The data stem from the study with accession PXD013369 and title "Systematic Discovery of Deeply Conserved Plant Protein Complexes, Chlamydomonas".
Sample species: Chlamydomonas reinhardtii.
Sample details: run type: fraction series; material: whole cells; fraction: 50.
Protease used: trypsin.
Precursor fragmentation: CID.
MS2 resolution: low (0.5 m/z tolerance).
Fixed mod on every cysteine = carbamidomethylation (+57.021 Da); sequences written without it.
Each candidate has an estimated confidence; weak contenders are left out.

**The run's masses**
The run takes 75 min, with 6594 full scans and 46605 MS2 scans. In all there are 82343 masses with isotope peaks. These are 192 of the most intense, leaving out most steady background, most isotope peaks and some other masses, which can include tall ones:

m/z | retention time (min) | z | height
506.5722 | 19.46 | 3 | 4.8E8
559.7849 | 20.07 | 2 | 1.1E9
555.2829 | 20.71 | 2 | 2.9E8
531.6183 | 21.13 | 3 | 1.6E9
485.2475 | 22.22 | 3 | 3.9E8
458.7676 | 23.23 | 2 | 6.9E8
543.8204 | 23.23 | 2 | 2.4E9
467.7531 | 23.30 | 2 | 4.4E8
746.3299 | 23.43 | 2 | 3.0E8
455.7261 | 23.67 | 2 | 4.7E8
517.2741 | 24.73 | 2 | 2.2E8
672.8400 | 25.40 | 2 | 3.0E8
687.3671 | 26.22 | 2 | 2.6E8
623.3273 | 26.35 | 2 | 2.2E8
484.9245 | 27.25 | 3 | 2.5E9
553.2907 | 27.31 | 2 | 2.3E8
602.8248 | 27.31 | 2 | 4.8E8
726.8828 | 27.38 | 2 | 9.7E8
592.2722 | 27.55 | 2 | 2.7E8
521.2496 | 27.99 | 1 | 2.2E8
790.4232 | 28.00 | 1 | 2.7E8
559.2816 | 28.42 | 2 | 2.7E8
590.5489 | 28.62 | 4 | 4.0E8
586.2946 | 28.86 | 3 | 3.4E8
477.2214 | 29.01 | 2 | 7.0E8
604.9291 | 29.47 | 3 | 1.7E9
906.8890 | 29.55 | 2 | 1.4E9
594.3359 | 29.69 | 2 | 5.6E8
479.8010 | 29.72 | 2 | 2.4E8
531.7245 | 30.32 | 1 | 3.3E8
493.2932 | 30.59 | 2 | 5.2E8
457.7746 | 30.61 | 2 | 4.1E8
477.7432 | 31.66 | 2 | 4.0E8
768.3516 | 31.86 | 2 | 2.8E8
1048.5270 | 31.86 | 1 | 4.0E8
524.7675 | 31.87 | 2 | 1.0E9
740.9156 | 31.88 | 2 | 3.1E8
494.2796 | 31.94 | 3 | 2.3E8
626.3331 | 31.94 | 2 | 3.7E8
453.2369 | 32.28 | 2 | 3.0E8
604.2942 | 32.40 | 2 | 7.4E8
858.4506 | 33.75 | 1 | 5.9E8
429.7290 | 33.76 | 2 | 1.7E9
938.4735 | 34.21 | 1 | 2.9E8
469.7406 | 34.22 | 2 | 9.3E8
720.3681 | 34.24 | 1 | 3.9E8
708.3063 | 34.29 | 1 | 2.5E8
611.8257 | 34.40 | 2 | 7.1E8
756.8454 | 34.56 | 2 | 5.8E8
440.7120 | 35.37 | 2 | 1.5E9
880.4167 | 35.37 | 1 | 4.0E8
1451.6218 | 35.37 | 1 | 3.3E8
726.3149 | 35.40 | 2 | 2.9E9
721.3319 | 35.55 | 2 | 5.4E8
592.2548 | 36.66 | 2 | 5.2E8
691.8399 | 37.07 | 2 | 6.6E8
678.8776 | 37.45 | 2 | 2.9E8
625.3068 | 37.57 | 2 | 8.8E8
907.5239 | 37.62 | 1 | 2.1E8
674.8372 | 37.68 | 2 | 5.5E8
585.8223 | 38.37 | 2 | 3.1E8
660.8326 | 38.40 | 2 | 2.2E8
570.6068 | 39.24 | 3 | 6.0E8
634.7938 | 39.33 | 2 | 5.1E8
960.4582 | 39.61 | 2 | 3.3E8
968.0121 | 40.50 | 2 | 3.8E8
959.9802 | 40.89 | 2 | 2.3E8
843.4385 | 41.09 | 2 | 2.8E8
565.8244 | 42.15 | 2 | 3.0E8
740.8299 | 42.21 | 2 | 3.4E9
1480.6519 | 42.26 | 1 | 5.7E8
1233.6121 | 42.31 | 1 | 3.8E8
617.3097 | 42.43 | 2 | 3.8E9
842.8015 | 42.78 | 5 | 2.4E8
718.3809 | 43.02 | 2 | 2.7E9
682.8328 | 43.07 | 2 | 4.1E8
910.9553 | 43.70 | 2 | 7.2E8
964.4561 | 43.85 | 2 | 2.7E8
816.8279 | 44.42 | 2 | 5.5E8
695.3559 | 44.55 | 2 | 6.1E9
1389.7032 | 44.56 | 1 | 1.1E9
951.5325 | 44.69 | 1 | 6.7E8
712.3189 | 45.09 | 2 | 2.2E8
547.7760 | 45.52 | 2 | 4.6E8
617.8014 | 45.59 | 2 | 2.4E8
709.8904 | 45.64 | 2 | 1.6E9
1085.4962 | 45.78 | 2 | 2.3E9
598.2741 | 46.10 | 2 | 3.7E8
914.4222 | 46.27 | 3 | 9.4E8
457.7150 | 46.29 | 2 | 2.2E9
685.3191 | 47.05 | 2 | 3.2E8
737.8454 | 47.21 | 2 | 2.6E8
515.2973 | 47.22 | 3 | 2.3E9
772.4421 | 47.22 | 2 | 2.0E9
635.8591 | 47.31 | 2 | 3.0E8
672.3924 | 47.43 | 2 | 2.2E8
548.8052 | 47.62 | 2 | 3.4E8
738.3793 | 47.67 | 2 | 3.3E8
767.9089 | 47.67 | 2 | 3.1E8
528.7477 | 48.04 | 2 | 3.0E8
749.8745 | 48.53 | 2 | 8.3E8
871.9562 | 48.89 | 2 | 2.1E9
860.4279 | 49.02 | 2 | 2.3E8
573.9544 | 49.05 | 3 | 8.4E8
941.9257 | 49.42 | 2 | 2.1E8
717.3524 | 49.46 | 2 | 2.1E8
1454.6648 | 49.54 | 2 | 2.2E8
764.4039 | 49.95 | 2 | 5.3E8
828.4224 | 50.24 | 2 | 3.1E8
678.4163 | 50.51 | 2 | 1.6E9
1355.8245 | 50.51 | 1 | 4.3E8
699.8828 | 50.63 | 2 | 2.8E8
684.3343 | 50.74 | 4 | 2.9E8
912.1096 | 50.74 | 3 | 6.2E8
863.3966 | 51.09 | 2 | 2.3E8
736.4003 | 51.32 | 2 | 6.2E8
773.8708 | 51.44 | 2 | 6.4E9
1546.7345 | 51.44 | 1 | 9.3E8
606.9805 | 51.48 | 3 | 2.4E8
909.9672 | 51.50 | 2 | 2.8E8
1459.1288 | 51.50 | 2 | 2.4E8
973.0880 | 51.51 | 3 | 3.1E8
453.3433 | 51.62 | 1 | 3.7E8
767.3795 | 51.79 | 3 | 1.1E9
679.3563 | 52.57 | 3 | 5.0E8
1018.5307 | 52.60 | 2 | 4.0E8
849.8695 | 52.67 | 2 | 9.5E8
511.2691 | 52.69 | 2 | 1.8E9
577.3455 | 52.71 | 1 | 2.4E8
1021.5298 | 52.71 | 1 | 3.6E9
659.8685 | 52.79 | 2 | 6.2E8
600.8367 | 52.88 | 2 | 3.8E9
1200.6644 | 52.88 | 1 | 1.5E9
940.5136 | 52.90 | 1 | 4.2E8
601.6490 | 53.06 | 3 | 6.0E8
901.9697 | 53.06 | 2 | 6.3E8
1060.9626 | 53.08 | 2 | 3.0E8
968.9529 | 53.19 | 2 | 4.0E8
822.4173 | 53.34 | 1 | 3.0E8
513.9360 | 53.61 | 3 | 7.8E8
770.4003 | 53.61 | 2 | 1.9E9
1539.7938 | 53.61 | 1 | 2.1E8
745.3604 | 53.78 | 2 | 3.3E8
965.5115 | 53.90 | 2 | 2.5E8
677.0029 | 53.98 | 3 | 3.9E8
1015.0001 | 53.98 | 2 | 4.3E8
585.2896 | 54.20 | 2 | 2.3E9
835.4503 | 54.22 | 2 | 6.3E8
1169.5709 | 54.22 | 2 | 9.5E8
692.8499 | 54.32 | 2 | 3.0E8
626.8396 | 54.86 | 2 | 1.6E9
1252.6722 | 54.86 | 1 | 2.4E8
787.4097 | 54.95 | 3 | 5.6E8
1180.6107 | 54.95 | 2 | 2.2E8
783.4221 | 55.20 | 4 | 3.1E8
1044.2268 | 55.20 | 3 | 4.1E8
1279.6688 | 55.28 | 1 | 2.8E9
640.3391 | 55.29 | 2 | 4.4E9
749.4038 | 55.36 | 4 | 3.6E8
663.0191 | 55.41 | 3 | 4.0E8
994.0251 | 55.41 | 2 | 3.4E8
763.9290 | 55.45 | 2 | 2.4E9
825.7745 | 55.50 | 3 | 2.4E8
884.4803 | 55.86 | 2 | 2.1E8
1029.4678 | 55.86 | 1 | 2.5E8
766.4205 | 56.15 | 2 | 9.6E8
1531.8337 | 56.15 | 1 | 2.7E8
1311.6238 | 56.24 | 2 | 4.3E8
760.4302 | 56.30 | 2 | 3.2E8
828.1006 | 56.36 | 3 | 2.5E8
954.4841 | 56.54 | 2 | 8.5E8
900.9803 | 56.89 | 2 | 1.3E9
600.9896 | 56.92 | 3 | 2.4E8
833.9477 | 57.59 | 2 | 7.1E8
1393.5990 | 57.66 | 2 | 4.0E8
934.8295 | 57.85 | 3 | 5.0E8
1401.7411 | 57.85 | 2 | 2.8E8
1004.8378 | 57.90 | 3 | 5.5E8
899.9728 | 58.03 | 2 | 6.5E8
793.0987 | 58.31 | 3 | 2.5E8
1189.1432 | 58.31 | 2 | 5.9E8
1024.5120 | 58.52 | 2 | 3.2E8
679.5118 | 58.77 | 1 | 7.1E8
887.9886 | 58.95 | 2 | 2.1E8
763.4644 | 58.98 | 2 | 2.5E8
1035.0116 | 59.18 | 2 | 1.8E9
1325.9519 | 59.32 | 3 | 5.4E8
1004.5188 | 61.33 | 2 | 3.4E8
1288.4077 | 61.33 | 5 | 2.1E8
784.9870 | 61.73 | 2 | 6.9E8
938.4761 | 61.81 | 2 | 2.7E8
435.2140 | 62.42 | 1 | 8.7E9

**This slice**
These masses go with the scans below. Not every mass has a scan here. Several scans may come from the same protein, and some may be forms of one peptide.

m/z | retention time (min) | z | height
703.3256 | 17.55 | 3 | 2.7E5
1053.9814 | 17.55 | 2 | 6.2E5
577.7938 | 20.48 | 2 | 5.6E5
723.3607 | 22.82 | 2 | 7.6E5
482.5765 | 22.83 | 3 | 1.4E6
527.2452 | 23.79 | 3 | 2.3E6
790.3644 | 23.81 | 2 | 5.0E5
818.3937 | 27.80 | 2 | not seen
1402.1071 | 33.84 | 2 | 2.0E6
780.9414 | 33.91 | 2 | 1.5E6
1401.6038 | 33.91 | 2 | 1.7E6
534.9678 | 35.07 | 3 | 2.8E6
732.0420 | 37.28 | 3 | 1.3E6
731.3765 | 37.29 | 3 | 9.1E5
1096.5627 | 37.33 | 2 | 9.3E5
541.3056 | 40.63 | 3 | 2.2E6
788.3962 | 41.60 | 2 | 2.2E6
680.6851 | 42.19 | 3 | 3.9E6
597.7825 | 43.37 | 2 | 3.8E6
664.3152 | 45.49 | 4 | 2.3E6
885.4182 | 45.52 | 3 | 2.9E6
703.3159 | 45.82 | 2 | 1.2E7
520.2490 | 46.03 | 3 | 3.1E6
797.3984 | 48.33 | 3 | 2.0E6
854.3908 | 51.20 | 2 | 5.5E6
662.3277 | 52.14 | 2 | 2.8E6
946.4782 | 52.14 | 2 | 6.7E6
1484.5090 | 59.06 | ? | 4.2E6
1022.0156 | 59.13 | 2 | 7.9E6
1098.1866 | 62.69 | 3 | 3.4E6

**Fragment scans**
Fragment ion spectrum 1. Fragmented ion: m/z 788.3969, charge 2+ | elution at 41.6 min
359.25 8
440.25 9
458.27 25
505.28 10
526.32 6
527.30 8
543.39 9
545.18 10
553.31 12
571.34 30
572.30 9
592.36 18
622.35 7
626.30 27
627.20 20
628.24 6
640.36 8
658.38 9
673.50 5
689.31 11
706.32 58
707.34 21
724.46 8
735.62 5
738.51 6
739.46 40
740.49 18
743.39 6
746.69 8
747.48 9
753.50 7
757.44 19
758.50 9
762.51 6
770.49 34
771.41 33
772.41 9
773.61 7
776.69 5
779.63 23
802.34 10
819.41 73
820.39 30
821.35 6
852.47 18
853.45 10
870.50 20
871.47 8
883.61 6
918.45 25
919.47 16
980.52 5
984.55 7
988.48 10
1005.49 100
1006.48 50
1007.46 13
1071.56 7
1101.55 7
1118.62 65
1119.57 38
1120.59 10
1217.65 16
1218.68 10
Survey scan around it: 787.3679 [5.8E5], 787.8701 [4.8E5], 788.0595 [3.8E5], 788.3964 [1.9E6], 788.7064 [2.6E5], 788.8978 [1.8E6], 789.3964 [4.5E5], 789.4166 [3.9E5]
Peaks accounted for:
1005.49 → y9
819.41 → y7
1118.62 → y10
706.32 → y6
1006.48 → y9 13C
739.46 → b8-H2O
1119.57 → y10 13C
571.34 → b6
820.39 → y7 13C
458.27 → b5
918.45 → y8
779.63 → precursor-H2O 2+
707.34 → y6 13C
870.50 → b9
757.44 → b8
740.49 → b8-H2O 13C
592.36 → y5
852.47 → b9-H2O
1217.65 → y11
919.47 → y8 13C
553.31 → b6-H2O
689.31 → y6-NH3
505.28 → y4
988.48 → y9-NH3
853.45 → b9-H2O 13C
1218.68 → y11 13C
802.34 → y7-NH3
758.50 → b8 13C
572.30 → b6 13C
440.25 → b5-H2O
658.38 → b7
543.39 → a6
640.36 → b7-H2O
359.25 → b4
871.47 → b9 13C
984.55 → b10
1101.55 → y10-NH3
1071.56 → b11
Peptide candidates:
- TGAEVISVLNSDENK, probability 99%

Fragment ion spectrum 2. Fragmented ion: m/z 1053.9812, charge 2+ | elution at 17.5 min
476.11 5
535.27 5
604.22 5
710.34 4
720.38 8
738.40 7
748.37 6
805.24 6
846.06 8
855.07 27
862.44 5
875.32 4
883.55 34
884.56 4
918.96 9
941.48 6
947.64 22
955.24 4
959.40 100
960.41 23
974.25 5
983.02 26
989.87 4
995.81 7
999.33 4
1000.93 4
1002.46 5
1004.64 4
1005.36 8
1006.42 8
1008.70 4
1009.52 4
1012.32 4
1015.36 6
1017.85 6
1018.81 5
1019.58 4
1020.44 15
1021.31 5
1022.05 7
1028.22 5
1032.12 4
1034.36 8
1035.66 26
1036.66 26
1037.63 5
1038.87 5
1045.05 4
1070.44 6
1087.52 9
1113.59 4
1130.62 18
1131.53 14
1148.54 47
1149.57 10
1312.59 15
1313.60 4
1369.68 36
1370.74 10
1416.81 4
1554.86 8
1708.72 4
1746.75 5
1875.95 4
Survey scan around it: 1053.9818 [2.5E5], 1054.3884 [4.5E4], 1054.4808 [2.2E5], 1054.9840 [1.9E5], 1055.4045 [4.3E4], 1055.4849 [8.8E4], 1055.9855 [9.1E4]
Peaks accounted for:
959.40 → y11
1148.54 → b14
1369.68 → y15
883.55 → y20 2+
855.07 → y19 2+
983.02 → y23 2+
960.41 → y11 13C
947.64 → y22 2+
1130.62 → b14-H2O
1020.44 → b13
1312.59 → y14
1149.57 → b14 13C
1370.74 → y15 13C
1087.52 → y12
918.96 → y21 2+
1554.86 → y17
720.38 → b10-H2O
738.40 → b10
941.48 → y11-H2O
1070.44 → y12-NH3
748.37 → y8
805.24 → y9
1746.75 → b22
604.22 → y6
862.44 → y10
1021.31 → b13 13C
476.11 → y4
535.27 → b8-H2O
1002.46 → b13-H2O
1416.81 → b18
710.34 → a10
1313.60 → y14 13C
1009.52 → y24-H2O 2+
1708.72 → y19
1045.05 → precursor-H2O 2+
875.32 → b12-NH3
Peptide candidates:
- AAAGAGPGGQGPQQPGGGSGADEGR, probability 99%

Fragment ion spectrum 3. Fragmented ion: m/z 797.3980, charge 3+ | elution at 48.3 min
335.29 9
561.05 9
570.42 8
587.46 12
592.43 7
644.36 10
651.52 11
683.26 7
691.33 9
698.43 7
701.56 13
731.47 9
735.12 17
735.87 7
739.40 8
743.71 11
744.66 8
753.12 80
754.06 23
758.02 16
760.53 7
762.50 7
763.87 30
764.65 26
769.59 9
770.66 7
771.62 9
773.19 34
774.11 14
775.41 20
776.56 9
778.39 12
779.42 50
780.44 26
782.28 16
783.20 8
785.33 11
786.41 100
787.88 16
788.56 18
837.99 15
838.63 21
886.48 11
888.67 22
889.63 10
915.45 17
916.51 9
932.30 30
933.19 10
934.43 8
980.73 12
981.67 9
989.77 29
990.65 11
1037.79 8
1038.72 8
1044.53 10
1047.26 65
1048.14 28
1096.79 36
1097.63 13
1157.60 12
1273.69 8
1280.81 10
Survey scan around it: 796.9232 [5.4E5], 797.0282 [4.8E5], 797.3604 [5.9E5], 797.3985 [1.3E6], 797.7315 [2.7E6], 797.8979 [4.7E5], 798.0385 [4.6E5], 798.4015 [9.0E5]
Peaks accounted for:
753.12 → y13 2+
1047.26 → y19 2+
1096.79 → y20 2+
773.19 → b8
932.30 → y17 2+
763.87 → y21 3+
989.77 → y18 2+
888.67 → y16 2+
915.45 → y8
837.99 → y15 2+
774.11 → b8 13C
778.39 → y7
1157.60 → y10
886.48 → b9
1044.53 → y9
691.33 → y6
731.47 → y20 3+
561.05 → b11 2+
916.51 → y8 13C
592.43 → y5
760.53 → y7-H2O
Peptide candidates:
- TPVDDSTGIPHILEHSVLCGSR, probability 99%

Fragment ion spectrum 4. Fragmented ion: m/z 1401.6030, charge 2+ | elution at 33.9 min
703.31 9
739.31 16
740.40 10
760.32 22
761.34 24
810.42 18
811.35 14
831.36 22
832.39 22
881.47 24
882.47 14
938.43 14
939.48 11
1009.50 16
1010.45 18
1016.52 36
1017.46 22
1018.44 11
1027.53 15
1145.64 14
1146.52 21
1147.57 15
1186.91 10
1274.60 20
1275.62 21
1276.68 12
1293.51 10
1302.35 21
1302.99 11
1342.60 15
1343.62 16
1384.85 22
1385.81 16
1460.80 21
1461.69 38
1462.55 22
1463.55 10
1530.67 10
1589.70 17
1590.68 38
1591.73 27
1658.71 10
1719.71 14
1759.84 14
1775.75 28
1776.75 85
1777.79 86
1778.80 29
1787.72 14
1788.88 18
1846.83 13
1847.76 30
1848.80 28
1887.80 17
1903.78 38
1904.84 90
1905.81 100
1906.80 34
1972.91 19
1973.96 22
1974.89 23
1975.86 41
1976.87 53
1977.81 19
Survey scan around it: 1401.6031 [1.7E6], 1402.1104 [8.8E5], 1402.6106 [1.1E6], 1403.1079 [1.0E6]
Peaks accounted for:
1903.78 → y22
1016.52 → y13
1775.75 → y20
881.47 → b8-H2O
1017.46 → y13 13C
831.36 → y10
760.32 → y9
1274.60 → y15
810.42 → b7-H2O
1589.70 → y18
739.31 → b6-H2O
1009.50 → b10-H2O
1343.62 → b13 13C
1027.53 → b10
1342.60 → b13
1145.64 → y14
938.43 → b9-H2O
882.47 → b8-H2O 13C
1846.83 → y21
740.40 → b6-H2O 13C
703.31 → y8
Peptide candidates:
- TVTEYYAAGAGEEGEEEGGAAGGGGGEAQK, probability 90%

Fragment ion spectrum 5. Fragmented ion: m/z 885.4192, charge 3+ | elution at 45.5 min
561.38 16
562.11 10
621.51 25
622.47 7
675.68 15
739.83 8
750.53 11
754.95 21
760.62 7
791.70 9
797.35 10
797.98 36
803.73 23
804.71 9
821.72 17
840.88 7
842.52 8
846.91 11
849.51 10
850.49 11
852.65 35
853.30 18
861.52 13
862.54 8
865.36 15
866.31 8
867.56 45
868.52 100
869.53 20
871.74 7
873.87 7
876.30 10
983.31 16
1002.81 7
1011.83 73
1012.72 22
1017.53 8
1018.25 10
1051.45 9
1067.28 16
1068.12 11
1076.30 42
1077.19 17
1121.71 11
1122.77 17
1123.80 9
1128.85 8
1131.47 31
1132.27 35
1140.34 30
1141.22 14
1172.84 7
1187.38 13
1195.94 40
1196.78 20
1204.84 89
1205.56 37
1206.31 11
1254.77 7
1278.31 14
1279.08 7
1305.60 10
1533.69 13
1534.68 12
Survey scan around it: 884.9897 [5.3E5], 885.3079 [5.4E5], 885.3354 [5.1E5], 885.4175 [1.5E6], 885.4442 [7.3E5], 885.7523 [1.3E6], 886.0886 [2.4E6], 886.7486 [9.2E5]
Peaks accounted for:
1204.84 → y19 2+
1011.83 → y16 2+
1076.30 → y17 2+
852.65 → y20 3+
1140.34 → y18 2+
621.51 → y5
803.73 → y19 3+
1122.77 → b18 2+
821.72 → y13 2+
561.38 → y9 2+
983.31 → y15 2+
675.68 → y11 2+
1278.31 → y20 2+
861.52 → y7-H2O
1533.69 → b12
1534.68 → b12 13C
750.53 → y6
1121.71 → y9
876.30 → b7
1305.60 → b10
739.83 → y12 2+
1017.53 → b16 2+
862.54 → y7-H2O 13C
622.47 → y5 13C
760.62 → y18 3+
1254.77 → b20 2+
Peptide candidates:
- VFEQEGWHYELDNKEEPLTYK, probability 99%

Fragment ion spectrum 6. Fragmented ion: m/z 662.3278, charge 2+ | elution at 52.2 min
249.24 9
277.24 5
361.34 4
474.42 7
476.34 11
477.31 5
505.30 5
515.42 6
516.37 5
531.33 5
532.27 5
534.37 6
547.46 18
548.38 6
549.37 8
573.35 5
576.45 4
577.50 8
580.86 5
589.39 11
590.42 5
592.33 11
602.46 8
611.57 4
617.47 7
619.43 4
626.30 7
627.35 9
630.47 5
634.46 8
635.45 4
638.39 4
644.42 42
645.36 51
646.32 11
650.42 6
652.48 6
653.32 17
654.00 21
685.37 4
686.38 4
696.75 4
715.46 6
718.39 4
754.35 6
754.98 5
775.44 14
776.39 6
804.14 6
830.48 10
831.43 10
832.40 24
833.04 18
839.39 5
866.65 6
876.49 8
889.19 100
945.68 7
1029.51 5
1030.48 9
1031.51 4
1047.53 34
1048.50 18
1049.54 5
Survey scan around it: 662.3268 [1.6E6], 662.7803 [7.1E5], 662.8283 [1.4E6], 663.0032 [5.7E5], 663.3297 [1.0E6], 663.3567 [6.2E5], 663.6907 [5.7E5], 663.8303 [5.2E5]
Peaks accounted for:
1047.53 → y8
1048.50 → y8 13C
653.32 → precursor-H2O 2+
775.44 → y5
476.34 → y3
589.39 → y4
830.48 → b7-H2O
249.24 → a2
1030.48 → y8-NH3
876.49 → y6
549.37 → b5
776.39 → y5 13C
531.33 → b5-H2O
277.24 → b2
1029.51 → y8-H2O
580.86 → y9 2+
590.42 → y4 13C
477.31 → y3 13C
1031.51 → y8-NH3 13C
718.39 → b6-NH3
Peptide candidates:
- YLGNTWLWDR, probability 99%

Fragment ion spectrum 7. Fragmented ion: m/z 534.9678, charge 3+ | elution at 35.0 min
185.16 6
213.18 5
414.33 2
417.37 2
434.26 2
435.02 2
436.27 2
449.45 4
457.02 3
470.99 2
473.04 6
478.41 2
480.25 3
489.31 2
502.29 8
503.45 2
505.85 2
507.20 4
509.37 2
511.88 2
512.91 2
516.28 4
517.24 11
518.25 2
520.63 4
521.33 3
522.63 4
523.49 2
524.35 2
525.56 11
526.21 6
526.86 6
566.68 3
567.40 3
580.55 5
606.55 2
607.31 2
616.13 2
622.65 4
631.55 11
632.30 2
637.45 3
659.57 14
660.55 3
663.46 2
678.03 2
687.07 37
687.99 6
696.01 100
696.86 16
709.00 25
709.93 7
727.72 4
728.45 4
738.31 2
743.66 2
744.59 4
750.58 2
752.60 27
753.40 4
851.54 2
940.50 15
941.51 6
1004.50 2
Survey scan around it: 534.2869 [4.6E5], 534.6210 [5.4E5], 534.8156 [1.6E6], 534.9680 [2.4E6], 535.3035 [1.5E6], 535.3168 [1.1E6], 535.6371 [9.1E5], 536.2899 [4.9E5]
Peaks accounted for:
696.01 → y11 2+
687.07 → y11-H2O 2+
752.60 → y12 2+
631.55 → y10 2+
517.24 → y4
502.29 → y12 3+
185.16 → a2
213.18 → b2
518.25 → y4 13C
1004.50 → y8
Peptide candidates:
- VLEEKPGFWELKK, probability 99%

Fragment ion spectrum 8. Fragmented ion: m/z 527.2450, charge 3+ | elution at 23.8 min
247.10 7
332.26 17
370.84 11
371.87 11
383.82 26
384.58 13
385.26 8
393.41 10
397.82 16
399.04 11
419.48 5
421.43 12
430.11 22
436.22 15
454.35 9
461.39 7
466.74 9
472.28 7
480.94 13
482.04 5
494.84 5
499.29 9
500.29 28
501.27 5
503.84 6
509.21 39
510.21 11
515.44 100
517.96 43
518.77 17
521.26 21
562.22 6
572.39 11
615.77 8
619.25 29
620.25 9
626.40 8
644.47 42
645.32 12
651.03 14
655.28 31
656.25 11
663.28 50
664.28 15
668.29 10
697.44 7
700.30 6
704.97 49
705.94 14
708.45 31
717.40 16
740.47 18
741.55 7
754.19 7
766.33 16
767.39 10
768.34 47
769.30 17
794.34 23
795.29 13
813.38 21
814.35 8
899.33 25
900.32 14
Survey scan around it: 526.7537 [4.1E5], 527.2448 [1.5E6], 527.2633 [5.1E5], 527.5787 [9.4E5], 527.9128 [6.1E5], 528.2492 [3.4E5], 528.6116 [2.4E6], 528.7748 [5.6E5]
Peaks accounted for:
663.28 → y5
644.47 → y11 2+
708.45 → b12-H2O 2+
500.29 → y4
794.34 → y6
430.11 → y11 3+
332.26 → y5 2+ or b3-H2O
397.82 → y6 2+
664.28 → y5 13C
651.03 → b11-H2O 2+
795.29 → y6 13C
572.39 → y9 2+
454.35 → y7 2+
615.77 → y10 2+
503.84 → y8 2+
501.27 → y4 13C
494.84 → y8-H2O 2+
Peptide candidates:
- EYGSHVLMYTHDK, probability 99%

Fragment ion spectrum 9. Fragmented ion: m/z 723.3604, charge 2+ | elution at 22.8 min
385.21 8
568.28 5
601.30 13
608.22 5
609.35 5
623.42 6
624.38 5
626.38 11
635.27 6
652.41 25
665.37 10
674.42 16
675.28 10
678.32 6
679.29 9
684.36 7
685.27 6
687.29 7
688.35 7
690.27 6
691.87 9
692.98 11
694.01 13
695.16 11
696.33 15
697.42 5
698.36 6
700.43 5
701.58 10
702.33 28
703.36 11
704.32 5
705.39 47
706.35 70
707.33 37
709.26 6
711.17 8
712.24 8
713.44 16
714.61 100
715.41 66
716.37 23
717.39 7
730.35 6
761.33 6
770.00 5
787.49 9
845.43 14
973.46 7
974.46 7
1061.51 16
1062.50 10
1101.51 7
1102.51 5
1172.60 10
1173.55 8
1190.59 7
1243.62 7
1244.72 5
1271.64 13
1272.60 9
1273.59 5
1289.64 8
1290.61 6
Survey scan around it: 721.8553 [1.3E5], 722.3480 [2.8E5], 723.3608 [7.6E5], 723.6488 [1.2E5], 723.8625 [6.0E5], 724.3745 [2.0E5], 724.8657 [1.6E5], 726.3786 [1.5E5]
Peaks accounted for:
714.61 → precursor-H2O 2+
702.33 → a6
716.37 → y6
1061.51 → y9
845.43 → y7
1271.64 → b11
601.30 → b5
1172.60 → b10
1062.50 → y9 13C
787.49 → b7
1289.64 → y11
385.21 → b3
712.24 → b6-H2O
973.46 → b8
1190.59 → y10
717.39 → y6 13C
1243.62 → a11
1101.51 → b9
1290.61 → y11 13C
730.35 → b6
698.36 → y6-H2O
1102.51 → b9 13C
Peptide candidates:
- RVESEEGWQAVR, probability 99%

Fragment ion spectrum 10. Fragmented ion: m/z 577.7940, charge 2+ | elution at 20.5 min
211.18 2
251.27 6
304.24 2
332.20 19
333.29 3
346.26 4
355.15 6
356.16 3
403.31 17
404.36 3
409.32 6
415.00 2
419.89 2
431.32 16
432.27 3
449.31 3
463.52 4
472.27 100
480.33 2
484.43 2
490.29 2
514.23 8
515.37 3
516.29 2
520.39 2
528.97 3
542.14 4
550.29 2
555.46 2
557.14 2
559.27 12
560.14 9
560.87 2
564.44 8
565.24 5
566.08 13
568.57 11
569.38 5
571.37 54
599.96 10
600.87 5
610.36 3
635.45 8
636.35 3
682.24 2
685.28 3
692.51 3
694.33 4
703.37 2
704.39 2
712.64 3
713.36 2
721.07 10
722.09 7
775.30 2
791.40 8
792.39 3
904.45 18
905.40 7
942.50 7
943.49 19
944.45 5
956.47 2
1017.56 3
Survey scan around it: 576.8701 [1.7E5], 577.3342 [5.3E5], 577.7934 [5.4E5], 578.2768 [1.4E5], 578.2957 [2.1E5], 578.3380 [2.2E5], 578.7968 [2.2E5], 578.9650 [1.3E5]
Peaks accounted for:
904.45 → y8
403.31 → b4-H2O
635.45 → y5
791.40 → y7
905.40 → y8 13C
251.27 → b2
346.26 → b3-H2O
636.35 → y5 13C
404.36 → b4-H2O 13C
1017.56 → y9
792.39 → y7 13C
304.24 → y2
520.39 → b5
Peptide candidates:
- HLLGVSDEER, probability 90%

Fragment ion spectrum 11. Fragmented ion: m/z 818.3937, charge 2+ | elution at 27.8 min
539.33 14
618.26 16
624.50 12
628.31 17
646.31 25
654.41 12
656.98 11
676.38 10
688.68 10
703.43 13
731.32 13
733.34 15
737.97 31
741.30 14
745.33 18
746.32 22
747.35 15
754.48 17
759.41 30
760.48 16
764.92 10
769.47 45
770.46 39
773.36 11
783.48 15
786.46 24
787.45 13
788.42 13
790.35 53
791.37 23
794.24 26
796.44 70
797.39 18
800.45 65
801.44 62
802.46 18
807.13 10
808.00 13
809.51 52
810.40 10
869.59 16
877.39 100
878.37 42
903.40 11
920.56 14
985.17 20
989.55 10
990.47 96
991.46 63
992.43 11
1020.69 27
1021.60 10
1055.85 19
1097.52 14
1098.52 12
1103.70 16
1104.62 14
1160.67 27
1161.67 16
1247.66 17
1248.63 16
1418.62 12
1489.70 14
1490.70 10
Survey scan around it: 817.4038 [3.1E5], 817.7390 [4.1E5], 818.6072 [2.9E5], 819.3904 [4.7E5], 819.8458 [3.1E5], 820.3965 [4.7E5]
Peaks accounted for:
877.39 → y9
990.47 → y10
991.46 → y10 13C
790.35 → y8
809.51 → precursor-H2O 2+
878.37 → y9 13C
759.41 → b8
1160.67 → y12
646.31 → b7
791.37 → y8 13C
745.33 → b16 2+ or y15-H2O 2+
1247.66 → y13
754.48 → y15 2+
628.31 → b7-H2O
1103.70 → y11
1248.63 → y13 13C
1161.67 → y12 13C
618.26 → a7
760.48 → b8 13C
733.34 → y7
1489.70 → b16
741.30 → b8-H2O
539.33 → y5
1097.52 → b12
1104.62 → y11 13C
624.50 → y13 2+
1418.62 → b15
1098.52 → b12 13C
903.40 → b10
773.36 → y8-NH3
676.38 → y6
Peptide candidates:
- AGMESGIISGGHSYAAK, probability 99%

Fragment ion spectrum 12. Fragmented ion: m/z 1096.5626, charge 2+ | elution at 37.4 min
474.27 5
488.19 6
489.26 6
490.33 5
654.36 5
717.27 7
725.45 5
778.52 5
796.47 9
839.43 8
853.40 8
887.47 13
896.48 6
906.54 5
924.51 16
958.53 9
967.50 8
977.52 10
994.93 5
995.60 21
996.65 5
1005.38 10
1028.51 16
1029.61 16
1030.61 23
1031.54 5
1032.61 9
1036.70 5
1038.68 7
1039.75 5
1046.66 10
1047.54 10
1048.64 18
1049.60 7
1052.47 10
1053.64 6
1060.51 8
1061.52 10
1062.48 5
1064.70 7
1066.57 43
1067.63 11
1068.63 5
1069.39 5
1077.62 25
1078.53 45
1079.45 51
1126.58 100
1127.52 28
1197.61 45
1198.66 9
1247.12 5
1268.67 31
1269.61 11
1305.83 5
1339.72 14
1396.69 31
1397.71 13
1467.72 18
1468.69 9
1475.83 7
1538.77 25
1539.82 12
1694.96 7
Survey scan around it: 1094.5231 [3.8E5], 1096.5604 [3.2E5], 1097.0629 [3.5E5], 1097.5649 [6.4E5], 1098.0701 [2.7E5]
Peaks accounted for:
1126.58 → y13
1197.61 → y14
1066.57 → b15
1396.69 → y17
1268.67 → y15
1127.52 → y13 13C
1538.77 → y19
995.60 → b14
1467.72 → y18
1048.64 → b15-H2O
924.51 → b13
1339.72 → y16
1397.71 → y17 13C
887.47 → y10
1539.82 → y19 13C
1269.61 → y15 13C
1067.63 → b15 13C
1061.52 → y27 2+
977.52 → b14-H2O
958.53 → y11
1468.69 → y18 13C
796.47 → b11
1198.66 → y14 13C
853.40 → b12
967.50 → a14
1475.83 → b20
717.27 → y8
1038.68 → a15
1694.96 → y21
896.48 → a13
1305.83 → b18
725.45 → b10
996.65 → b14 13C
474.27 → y5
654.36 → b9
778.52 → b11-H2O
906.54 → b13-H2O
Peptide candidates:
- AVGAAGAGVAAGAAAPAAGLGADGGANR, probability 99%

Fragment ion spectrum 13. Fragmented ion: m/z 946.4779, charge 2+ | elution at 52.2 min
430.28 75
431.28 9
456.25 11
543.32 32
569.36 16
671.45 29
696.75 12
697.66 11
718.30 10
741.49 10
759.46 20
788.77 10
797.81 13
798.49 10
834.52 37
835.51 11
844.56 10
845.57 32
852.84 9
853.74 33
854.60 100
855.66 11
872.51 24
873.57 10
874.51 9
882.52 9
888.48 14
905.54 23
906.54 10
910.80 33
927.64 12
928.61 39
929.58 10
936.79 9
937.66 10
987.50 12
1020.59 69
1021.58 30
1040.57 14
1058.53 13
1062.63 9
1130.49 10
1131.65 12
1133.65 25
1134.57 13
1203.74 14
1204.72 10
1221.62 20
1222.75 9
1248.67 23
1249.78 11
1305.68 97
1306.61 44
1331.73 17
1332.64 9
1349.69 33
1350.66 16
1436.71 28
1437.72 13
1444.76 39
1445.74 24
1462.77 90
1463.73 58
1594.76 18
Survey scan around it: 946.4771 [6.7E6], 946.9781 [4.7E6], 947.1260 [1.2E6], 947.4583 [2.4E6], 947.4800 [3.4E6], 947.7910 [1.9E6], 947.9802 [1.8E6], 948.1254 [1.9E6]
Peaks accounted for:
854.60 → y16 2+
1305.68 → y12
1462.77 → b14
430.28 → y4
1020.59 → y9
1463.73 → b14 13C
1306.61 → y12 13C
1444.76 → b14-H2O
834.52 → y7
1349.69 → b13
543.32 → y5
1021.58 → y9 13C
671.45 → y6
1436.71 → y13
1133.65 → y10
872.51 → b9
905.54 → y8
1248.67 → y11
1221.62 → b12
759.46 → b8
1594.76 → y15
1331.73 → b13-H2O
569.36 → b6-H2O
1350.66 → b13 13C
888.48 → y8-NH3
1040.57 → b11-H2O
1437.72 → y13 13C
1134.57 → y10 13C
1058.53 → b11
987.50 → b10
1249.78 → y11 13C
456.25 → b5
835.51 → y7 13C
937.66 → precursor-H2O 2+
741.49 → b8-H2O
844.56 → a9
906.54 → y8 13C
873.57 → b9 13C
1222.75 → b12 13C
431.28 → y4 13C
Peptide candidates:
- AIIGTMGDIDAYQLPDAK, probability 99%

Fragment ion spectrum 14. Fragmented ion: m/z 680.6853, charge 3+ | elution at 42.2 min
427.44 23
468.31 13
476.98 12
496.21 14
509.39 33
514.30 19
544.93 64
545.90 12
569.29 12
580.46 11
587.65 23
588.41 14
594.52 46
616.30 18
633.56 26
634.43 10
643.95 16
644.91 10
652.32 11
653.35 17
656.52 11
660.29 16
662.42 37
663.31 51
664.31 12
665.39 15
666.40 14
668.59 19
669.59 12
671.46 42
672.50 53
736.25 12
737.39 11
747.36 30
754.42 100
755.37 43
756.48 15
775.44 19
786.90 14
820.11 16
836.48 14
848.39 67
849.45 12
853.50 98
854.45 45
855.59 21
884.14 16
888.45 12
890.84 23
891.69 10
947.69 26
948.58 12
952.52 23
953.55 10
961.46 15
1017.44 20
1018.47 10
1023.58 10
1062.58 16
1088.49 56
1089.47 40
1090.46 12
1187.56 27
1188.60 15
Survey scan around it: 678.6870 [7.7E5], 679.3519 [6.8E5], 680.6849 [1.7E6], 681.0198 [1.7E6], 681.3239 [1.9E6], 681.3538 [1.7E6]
Peaks accounted for:
754.42 → y7
853.50 → y8
544.93 → b10 2+
1088.49 → b10
594.52 → b11 2+
854.45 → y8 13C
1089.47 → b10 13C
509.39 → b9 2+
1187.56 → b11
633.56 → y12 2+ or y17 3+
947.69 → b18 2+
890.84 → b17 2+
952.52 → y9
427.44 → y8 2+
1017.44 → b9
884.14 → y16 2+
643.95 → b12 2+
820.11 → y15 2+
660.29 → b6
1188.60 → b11 13C
665.39 → y6-H2O
836.48 → y8-NH3
786.90 → b15 2+
468.31 → y4
569.29 → y5
888.45 → b8
476.98 → y9 2+
1018.47 → b9 13C
953.55 → y9 13C
1023.58 → y10
Peptide candidates:
- AAMKEEDLEAVVANTHALK, probability 99%

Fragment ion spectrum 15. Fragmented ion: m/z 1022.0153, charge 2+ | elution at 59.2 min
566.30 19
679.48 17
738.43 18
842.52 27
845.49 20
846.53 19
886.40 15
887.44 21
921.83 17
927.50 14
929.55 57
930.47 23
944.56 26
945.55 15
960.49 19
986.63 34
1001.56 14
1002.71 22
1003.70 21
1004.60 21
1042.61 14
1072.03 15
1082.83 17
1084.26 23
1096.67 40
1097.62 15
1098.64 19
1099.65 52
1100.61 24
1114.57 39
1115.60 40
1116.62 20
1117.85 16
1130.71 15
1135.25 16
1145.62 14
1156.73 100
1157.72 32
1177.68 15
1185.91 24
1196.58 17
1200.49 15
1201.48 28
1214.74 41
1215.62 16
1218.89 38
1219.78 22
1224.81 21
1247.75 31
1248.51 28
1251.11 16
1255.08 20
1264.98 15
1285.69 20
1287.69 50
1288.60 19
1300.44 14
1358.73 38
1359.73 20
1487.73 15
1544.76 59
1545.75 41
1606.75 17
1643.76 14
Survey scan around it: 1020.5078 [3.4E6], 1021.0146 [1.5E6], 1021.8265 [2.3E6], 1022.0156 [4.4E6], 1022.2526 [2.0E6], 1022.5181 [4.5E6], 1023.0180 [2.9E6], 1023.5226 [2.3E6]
Peaks accounted for:
1156.73 → y10
1544.76 → y14
929.55 → y7
1099.65 → y9
1287.69 → y11
1545.75 → y14 13C
1096.67 → b13-H2O
1114.57 → b13
1358.73 → y12
1157.72 → y10 13C
842.52 → y6
944.56 → b11
1100.61 → y9 13C
930.47 → y7 13C
887.44 → b10
1359.73 → y12 13C
566.30 → y4
1288.60 → y11 13C
738.43 → b9-H2O
1606.75 → b17
679.48 → y5
1097.62 → b13-H2O 13C
1487.73 → y13
945.55 → b11 13C
1042.61 → y8
1001.56 → b12
1643.76 → y15
Peptide candidates:
- SLAGAVGEAMGGLSYLEYVR, probability 99%

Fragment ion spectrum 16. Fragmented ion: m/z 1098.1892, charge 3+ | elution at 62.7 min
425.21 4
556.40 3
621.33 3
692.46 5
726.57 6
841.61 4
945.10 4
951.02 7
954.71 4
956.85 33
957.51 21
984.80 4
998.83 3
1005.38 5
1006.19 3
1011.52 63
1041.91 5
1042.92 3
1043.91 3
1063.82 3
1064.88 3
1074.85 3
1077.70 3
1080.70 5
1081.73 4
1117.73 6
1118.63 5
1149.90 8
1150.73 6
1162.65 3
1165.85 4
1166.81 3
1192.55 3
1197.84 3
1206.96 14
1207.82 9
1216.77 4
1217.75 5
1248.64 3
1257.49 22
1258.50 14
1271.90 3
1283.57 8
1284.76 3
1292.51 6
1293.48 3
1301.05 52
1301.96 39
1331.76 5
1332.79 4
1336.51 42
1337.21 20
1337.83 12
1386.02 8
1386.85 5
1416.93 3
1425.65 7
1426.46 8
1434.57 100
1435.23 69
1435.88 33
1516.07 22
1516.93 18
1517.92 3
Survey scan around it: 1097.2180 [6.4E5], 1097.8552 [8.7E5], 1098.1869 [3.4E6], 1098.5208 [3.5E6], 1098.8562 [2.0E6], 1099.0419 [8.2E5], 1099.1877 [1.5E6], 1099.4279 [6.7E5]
Peaks accounted for:
1434.57 → y25 2+
1301.05 → y22 2+
1336.51 → y23 2+
956.85 → y25 3+
1516.07 → y26 2+
1257.49 → y21 2+
1206.96 → y20 2+
1283.57 → b22 2+
1149.90 → y19 2+
1117.73 → y9
726.57 → y6
1331.76 → y11
1118.63 → y9 13C
692.46 → b6
984.80 → y16 2+
1332.79 → y11 13C
841.61 → y7
425.21 → b3
1216.77 → y10
954.71 → y8
556.40 → y4
621.33 → b5
1192.55 → b11-NH3
Peptide candidates:
- TCYPVASTNSQDFYNLVDVYLDAVFHPR via the M+1 peak, probability 45%
- TCYPVASTNSQDFYN(deam)LVDVYLDAVFHPR, probability 20%
- TCYPVASTN(deam)SQDFYNLVDVYLDAVFHPR, probability 15%
- TCYPVASTNSQ(deam)DFYNLVDVYLDAVFHPR, probability 15%

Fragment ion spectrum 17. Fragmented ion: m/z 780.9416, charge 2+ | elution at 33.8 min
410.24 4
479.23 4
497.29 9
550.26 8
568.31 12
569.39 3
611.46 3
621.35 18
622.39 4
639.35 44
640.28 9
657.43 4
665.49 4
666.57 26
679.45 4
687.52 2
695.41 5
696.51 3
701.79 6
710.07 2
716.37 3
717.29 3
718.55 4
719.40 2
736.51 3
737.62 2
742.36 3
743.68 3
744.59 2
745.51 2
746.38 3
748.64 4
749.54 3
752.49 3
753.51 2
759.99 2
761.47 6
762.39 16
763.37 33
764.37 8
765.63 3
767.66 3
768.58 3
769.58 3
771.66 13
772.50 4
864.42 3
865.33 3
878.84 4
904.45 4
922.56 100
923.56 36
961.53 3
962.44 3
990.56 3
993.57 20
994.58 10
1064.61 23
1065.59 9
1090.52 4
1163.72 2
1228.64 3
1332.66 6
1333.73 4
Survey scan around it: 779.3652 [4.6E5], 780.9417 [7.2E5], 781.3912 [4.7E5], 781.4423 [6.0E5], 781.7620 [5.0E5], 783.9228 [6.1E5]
Peaks accounted for:
922.56 → y10
639.35 → b8
923.56 → y10 13C
666.57 → y15 2+
1064.61 → y12
993.57 → y11
621.35 → b8-H2O
771.66 → precursor-H2O 2+
568.31 → b7
994.58 → y11 13C
1065.59 → y12 13C
640.28 → b8 13C
497.29 → b6
550.26 → b7-H2O
622.39 → b8-H2O 13C
904.45 → b11
479.23 → b6-H2O
657.43 → y7
736.51 → b9
569.39 → b7 13C
1228.64 → b15
1163.72 → y13
Peptide candidates:
- SAAPAVAAPPAPAGVVSK, probability 99%

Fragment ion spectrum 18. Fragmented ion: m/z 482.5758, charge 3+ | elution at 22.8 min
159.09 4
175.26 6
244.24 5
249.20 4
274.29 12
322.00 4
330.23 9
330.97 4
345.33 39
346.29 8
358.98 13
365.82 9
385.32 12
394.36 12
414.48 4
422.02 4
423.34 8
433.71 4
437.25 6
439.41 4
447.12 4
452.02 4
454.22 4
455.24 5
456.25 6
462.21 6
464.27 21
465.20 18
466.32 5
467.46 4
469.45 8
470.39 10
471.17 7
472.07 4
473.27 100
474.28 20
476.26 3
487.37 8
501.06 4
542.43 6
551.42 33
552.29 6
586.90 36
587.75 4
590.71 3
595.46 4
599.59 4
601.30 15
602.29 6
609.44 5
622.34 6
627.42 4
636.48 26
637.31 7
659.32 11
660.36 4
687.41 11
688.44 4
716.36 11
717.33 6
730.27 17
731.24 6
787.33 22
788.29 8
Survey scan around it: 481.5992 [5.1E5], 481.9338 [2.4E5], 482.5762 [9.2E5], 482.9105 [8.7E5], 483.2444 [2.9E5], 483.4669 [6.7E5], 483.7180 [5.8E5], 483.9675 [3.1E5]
The same neutral mass as scan 9, at another charge and at about the same time. Shared peaks include that scan's b5, b6, b7 and y6.
Peaks accounted for:
473.27 → y4
345.33 → y3
586.90 → b10 2+
551.42 → b9 2+
636.48 → b11 2+ or y11-H2O 2+
787.33 → b7
474.28 → y4 13C
730.27 → b6
601.30 → b5
358.98 → y6 2+
394.36 → b7 2+
274.29 → y2
385.32 → b7-H2O 2+ or b3
659.32 → y5
716.36 → y6
330.23 → y5 2+
365.82 → b6 2+
423.34 → y7 2+
487.37 → b8 2+
788.29 → b7 13C
731.24 → b6 13C
717.33 → y6 13C
175.26 → y1
456.25 → y4-NH3
602.29 → b5 13C
454.22 → b4-H2O
660.36 → y5 13C
159.09 → imm W
Peptide candidates:
- RVESEEGWQAVR, probability 99%

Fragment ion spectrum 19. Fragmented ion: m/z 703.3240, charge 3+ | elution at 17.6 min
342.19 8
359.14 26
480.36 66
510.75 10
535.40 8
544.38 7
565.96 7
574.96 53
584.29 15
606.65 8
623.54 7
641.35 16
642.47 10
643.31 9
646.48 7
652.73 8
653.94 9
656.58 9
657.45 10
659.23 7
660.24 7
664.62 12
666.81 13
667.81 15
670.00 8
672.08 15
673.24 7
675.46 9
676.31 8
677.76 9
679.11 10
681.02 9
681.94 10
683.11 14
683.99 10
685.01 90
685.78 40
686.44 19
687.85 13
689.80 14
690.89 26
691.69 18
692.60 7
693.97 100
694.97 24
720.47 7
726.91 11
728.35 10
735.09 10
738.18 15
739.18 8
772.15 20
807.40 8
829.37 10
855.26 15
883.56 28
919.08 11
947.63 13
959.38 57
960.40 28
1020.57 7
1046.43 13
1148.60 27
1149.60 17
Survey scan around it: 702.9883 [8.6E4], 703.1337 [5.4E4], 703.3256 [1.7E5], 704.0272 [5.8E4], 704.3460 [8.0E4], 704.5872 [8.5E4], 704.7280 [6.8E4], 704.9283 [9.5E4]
Peaks accounted for:
685.01 → y15 2+
480.36 → y11 2+
959.38 → y11
574.96 → b14 2+
883.56 → y20 2+
960.40 → y11 13C
1148.60 → b14
1149.60 → b14 13C
855.26 → y19 2+
738.18 → b10
947.63 → y22 2+
919.08 → y21 2+
510.75 → b13 2+
739.18 → b10 13C
342.19 → b5
720.47 → b10-H2O
1020.57 → b13
623.54 → b15 2+
544.38 → y12 2+
565.96 → b14-H2O 2+
Peptide candidates:
- AAAGAGPGGQGPQQPGGGSGADEGR via the M+1 peak, probability 90%

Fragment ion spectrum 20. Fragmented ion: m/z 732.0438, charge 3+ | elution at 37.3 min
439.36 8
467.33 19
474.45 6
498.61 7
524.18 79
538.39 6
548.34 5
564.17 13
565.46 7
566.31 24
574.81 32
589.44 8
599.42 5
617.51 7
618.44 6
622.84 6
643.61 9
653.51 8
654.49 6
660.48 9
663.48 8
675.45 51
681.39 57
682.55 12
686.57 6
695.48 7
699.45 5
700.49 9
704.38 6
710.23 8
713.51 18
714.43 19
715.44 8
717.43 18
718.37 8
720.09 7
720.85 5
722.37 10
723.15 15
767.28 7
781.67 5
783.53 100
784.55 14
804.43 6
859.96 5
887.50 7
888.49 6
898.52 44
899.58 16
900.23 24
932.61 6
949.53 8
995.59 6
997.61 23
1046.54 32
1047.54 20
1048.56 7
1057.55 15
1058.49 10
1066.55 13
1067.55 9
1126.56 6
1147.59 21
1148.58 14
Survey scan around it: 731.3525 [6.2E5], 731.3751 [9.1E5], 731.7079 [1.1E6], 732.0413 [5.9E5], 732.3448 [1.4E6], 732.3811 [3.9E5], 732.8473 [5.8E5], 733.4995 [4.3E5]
Peaks accounted for:
717.43 → y8
1066.55 → b15
1067.55 → b15 13C
660.48 → y7
653.51 → b18 2+
589.44 → y6
718.37 → y8 13C
887.50 → y10
995.59 → b14
1126.56 → y13
859.96 → b23 2+
599.42 → y14 2+
Peptide candidates:
- AVGAAGAGVAAGAAAPAAGLGADGGANR via the M+2 peak, probability 90%

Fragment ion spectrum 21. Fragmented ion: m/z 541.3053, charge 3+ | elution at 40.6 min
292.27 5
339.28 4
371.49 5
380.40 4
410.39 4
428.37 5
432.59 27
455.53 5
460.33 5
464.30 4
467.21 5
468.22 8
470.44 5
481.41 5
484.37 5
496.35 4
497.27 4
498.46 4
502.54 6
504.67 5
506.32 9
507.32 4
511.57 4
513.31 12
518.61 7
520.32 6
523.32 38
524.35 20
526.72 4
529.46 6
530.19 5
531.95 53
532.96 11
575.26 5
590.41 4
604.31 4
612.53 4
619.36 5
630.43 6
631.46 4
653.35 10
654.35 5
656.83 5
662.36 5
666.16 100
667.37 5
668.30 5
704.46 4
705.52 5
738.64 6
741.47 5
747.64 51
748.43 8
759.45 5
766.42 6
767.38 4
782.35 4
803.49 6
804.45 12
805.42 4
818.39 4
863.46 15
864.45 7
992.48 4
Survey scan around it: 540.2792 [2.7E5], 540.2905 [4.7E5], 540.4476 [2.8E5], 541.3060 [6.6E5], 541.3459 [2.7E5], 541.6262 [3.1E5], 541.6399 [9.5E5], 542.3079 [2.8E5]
Peaks accounted for:
666.16 → y11 2+
747.64 → y12 2+
432.59 → y7 2+
863.46 → y7
864.45 → y7 13C
520.32 → y4
766.42 → y6
630.43 → b5
759.45 → b6
484.37 → b4-H2O
292.27 → b2
741.47 → b6-H2O
619.36 → y5
992.48 → y8
Peptide candidates:
- KYPIKEPFVELMK, probability 99%

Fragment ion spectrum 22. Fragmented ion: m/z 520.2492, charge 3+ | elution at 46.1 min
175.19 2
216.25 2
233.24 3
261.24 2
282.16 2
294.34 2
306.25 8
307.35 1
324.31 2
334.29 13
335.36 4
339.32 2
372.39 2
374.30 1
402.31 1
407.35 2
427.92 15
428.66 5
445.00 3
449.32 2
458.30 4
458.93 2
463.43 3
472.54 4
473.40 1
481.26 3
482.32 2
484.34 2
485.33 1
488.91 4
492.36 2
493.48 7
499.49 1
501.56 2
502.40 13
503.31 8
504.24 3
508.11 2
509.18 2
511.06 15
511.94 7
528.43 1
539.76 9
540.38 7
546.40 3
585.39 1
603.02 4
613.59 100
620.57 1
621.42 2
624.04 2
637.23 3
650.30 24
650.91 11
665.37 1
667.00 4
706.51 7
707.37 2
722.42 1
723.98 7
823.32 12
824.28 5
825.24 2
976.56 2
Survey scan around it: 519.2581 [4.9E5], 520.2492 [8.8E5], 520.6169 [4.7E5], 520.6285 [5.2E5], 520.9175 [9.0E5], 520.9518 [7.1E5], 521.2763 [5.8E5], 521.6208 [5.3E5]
Peaks accounted for:
613.59 → y10 2+
334.29 → b2
539.76 → y9 2+
306.25 → a2 or y8 3+
706.51 → y11 2+
458.30 → y8 2+
481.26 → b3
Peptide candidates:
- FWFYGDDEPVKR, probability 99%

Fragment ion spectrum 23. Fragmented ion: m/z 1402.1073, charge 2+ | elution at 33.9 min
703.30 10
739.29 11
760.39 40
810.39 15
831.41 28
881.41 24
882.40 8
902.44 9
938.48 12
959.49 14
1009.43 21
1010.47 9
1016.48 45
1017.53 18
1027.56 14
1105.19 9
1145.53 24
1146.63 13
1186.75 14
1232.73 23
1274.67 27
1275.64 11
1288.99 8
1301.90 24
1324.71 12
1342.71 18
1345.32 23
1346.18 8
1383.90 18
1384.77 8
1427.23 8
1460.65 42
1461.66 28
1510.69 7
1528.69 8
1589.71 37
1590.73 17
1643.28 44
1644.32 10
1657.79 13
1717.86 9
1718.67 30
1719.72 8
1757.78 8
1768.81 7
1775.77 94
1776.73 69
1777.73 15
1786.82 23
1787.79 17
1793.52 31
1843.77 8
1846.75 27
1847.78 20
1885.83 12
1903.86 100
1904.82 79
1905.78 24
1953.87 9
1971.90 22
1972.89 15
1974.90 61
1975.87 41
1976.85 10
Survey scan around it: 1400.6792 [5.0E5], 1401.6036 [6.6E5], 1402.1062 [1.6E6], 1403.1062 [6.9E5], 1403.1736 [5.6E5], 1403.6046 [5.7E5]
Peaks accounted for:
1903.86 → y22
1775.77 → y20
1904.82 → y22 13C
1776.73 → y20 13C
1974.90 → y23
1016.48 → y13
1460.65 → y17
1975.87 → y23 13C
760.39 → y9
1589.71 → y18
1718.67 → y19
831.41 → y10
1461.66 → y17 13C
1846.75 → y21
1274.67 → y15
1145.53 → y14
881.41 → b8-H2O
1786.82 → b17
1971.90 → b20
1009.43 → b10-H2O
1847.78 → y21 13C
1017.53 → y13 13C
1342.71 → b13
1590.73 → y18 13C
1787.79 → b17 13C
1972.89 → b20 13C
810.39 → b7-H2O
1027.56 → b10
959.49 → y12
1186.75 → y26 2+
1657.79 → b16
1146.63 → y14 13C
938.48 → b9-H2O
1885.83 → y22-H2O
1324.71 → b13-H2O
739.29 → b6-H2O
1275.64 → y15 13C
703.30 → y8
1010.47 → b10-H2O 13C
1105.19 → y25 2+
902.44 → y11
1953.87 → b20-H2O
882.40 → b8-H2O 13C
1719.72 → y19 13C
1843.77 → b18
1528.69 → b15
1757.78 → y20-H2O
1510.69 → b15-H2O
1768.81 → b17-H2O
Peptide candidates:
- TVTEYYAAGAGEEGEEEGGAAGGGGGEAQK via the M+1 peak, probability 99%

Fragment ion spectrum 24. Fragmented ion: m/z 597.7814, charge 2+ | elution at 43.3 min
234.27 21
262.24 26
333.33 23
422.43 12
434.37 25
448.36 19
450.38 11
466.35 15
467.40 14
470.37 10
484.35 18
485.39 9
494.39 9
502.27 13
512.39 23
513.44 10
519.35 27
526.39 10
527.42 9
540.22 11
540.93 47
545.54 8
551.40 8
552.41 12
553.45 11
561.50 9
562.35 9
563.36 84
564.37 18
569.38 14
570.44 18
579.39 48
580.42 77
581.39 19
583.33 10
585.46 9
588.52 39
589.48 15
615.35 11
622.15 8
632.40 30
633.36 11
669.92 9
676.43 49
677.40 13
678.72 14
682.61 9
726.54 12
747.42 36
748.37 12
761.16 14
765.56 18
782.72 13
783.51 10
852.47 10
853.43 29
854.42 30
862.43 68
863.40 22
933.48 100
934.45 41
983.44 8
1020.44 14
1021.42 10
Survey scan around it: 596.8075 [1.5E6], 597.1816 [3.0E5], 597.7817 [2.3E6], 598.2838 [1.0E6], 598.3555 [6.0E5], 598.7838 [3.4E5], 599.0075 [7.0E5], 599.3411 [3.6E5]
Peaks accounted for:
933.48 → y8
563.36 → y4
862.43 → y7
676.43 → y5
540.93 → y9 2+
934.45 → y8 13C
588.52 → precursor-H2O 2+
747.42 → y6
632.40 → b6
519.35 → b5
262.24 → b2
434.37 → y3
333.33 → b3
863.40 → y7 13C
234.27 → a2
448.36 → b4
564.37 → y4 13C
1020.44 → b9
677.40 → y5 13C
502.27 → b5-NH3
748.37 → y6 13C
615.35 → b6-NH3
633.36 → b6 13C
1021.42 → b9 13C
Peptide candidates:
- NFADAIECVR, probability 99%

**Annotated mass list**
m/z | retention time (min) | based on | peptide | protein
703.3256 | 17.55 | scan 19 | AAAGAGPGGQGPQQPGGGSGADEGR via the M+1 peak | Potassium channel tetramerisation-type BTB domain-containing protein (A0A2K3CU14)
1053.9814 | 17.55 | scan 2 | AAAGAGPGGQGPQQPGGGSGADEGR | Potassium channel tetramerisation-type BTB domain-containing protein (A0A2K3CU14)
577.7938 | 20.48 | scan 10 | HLLGVSDEER | Peptidase M16C associated domain-containing protein (A0A2K3E651)
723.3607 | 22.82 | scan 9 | RVESEEGWQAVR | Peptidase M16C associated domain-containing protein (A0A2K3E651)
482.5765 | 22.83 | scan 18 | RVESEEGWQAVR | Peptidase M16C associated domain-containing protein (A0A2K3E651)
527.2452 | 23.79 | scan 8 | EYGSHVLMYTHDK | Peptidase M16C associated domain-containing protein (A0A2K3E651)
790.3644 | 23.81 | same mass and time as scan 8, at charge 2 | EYGSHVLMYTHDK | Peptidase M16C associated domain-containing protein (A0A2K3E651)
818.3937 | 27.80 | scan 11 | AGMESGIISGGHSYAAK | Peptidase M16C associated domain-containing protein (A0A2K3E651)
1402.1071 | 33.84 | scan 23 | TVTEYYAAGAGEEGEEEGGAAGGGGGEAQK via the M+1 peak | Peptidase M16C associated domain-containing protein (A0A2K3E651)
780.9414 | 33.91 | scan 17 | SAAPAVAAPPAPAGVVSK | Peptidase M16C associated domain-containing protein (A0A2K3E651)
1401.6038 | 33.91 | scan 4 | TVTEYYAAGAGEEGEEEGGAAGGGGGEAQK | Peptidase M16C associated domain-containing protein (A0A2K3E651)
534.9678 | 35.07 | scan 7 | VLEEKPGFWELKK | Peptidase M16C associated domain-containing protein (A0A2K3E651)
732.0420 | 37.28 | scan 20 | AVGAAGAGVAAGAAAPAAGLGADGGANR via the M+2 peak | Potassium channel tetramerisation-type BTB domain-containing protein (A0A2K3CU14)
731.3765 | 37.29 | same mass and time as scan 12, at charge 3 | AVGAAGAGVAAGAAAPAAGLGADGGANR | Potassium channel tetramerisation-type BTB domain-containing protein (A0A2K3CU14)
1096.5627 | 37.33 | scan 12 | AVGAAGAGVAAGAAAPAAGLGADGGANR | Potassium channel tetramerisation-type BTB domain-containing protein (A0A2K3CU14)
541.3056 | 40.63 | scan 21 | KYPIKEPFVELMK | Peptidase M16C associated domain-containing protein (A0A2K3E651)
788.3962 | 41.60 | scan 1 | TGAEVISVLNSDENK | Peptidase M16C associated domain-containing protein (A0A2K3E651)
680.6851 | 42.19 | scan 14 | AAMKEEDLEAVVANTHALK | Peptidase M16C associated domain-containing protein (A0A2K3E651)
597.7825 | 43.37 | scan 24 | NFADAIECVR | Peptidase M16C associated domain-containing protein (A0A2K3E651)
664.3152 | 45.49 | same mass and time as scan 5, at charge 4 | VFEQEGWHYELDNKEEPLTYK | Peptidase M16C associated domain-containing protein (A0A2K3E651)
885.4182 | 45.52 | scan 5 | VFEQEGWHYELDNKEEPLTYK | Peptidase M16C associated domain-containing protein (A0A2K3E651)
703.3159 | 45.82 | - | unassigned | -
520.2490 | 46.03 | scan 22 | FWFYGDDEPVKR | Peptidase M16C associated domain-containing protein (A0A2K3E651)
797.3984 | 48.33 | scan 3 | TPVDDSTGIPHILEHSVLCGSR | Peptidase M16C associated domain-containing protein (A0A2K3E651)
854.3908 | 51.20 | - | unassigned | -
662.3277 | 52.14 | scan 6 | YLGNTWLWDR | Peptidase M16C associated domain-containing protein (A0A2K3E651)
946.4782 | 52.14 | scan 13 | AIIGTMGDIDAYQLPDAK | Peptidase M16C associated domain-containing protein (A0A2K3E651)
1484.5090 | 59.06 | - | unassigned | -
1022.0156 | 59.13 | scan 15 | SLAGAVGEAMGGLSYLEYVR | Peptidase M16C associated domain-containing protein (A0A2K3E651)
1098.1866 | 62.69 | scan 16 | TCYPVASTNSQDFYNLVDVYLDAVFHPR via the M+1 peak (uncertain) | Peptidase M16C associated domain-containing protein (A0A2K3E651)

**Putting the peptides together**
- Scans 1, 3, 4, 5, 6, 7, 8, 9, 10, 11, 13, 14, 15, 16, 17, 18, 21, 22, 23 and 24: 18 peptides of Peptidase M16C associated domain-containing protein (CHLRE_01g020918v5, A0A2K3E651). These scans cover residues 73-90, 104-131, 139-173, 189-216, 223-243, 309-320, 351-380, 585-603, 768-784, 791-810, 815-826, 929-938, 996-1013, 1021-1030, 1047-1056 and 1074-1086 of its 1088 residues.
- Scans 2, 12, 19 and 20: 2 peptides of Potassium channel tetramerisation-type BTB domain-containing protein (CHLRE_16g679876v5, A0A2K3CU14). These scans cover residues 286-338 of its 528 residues.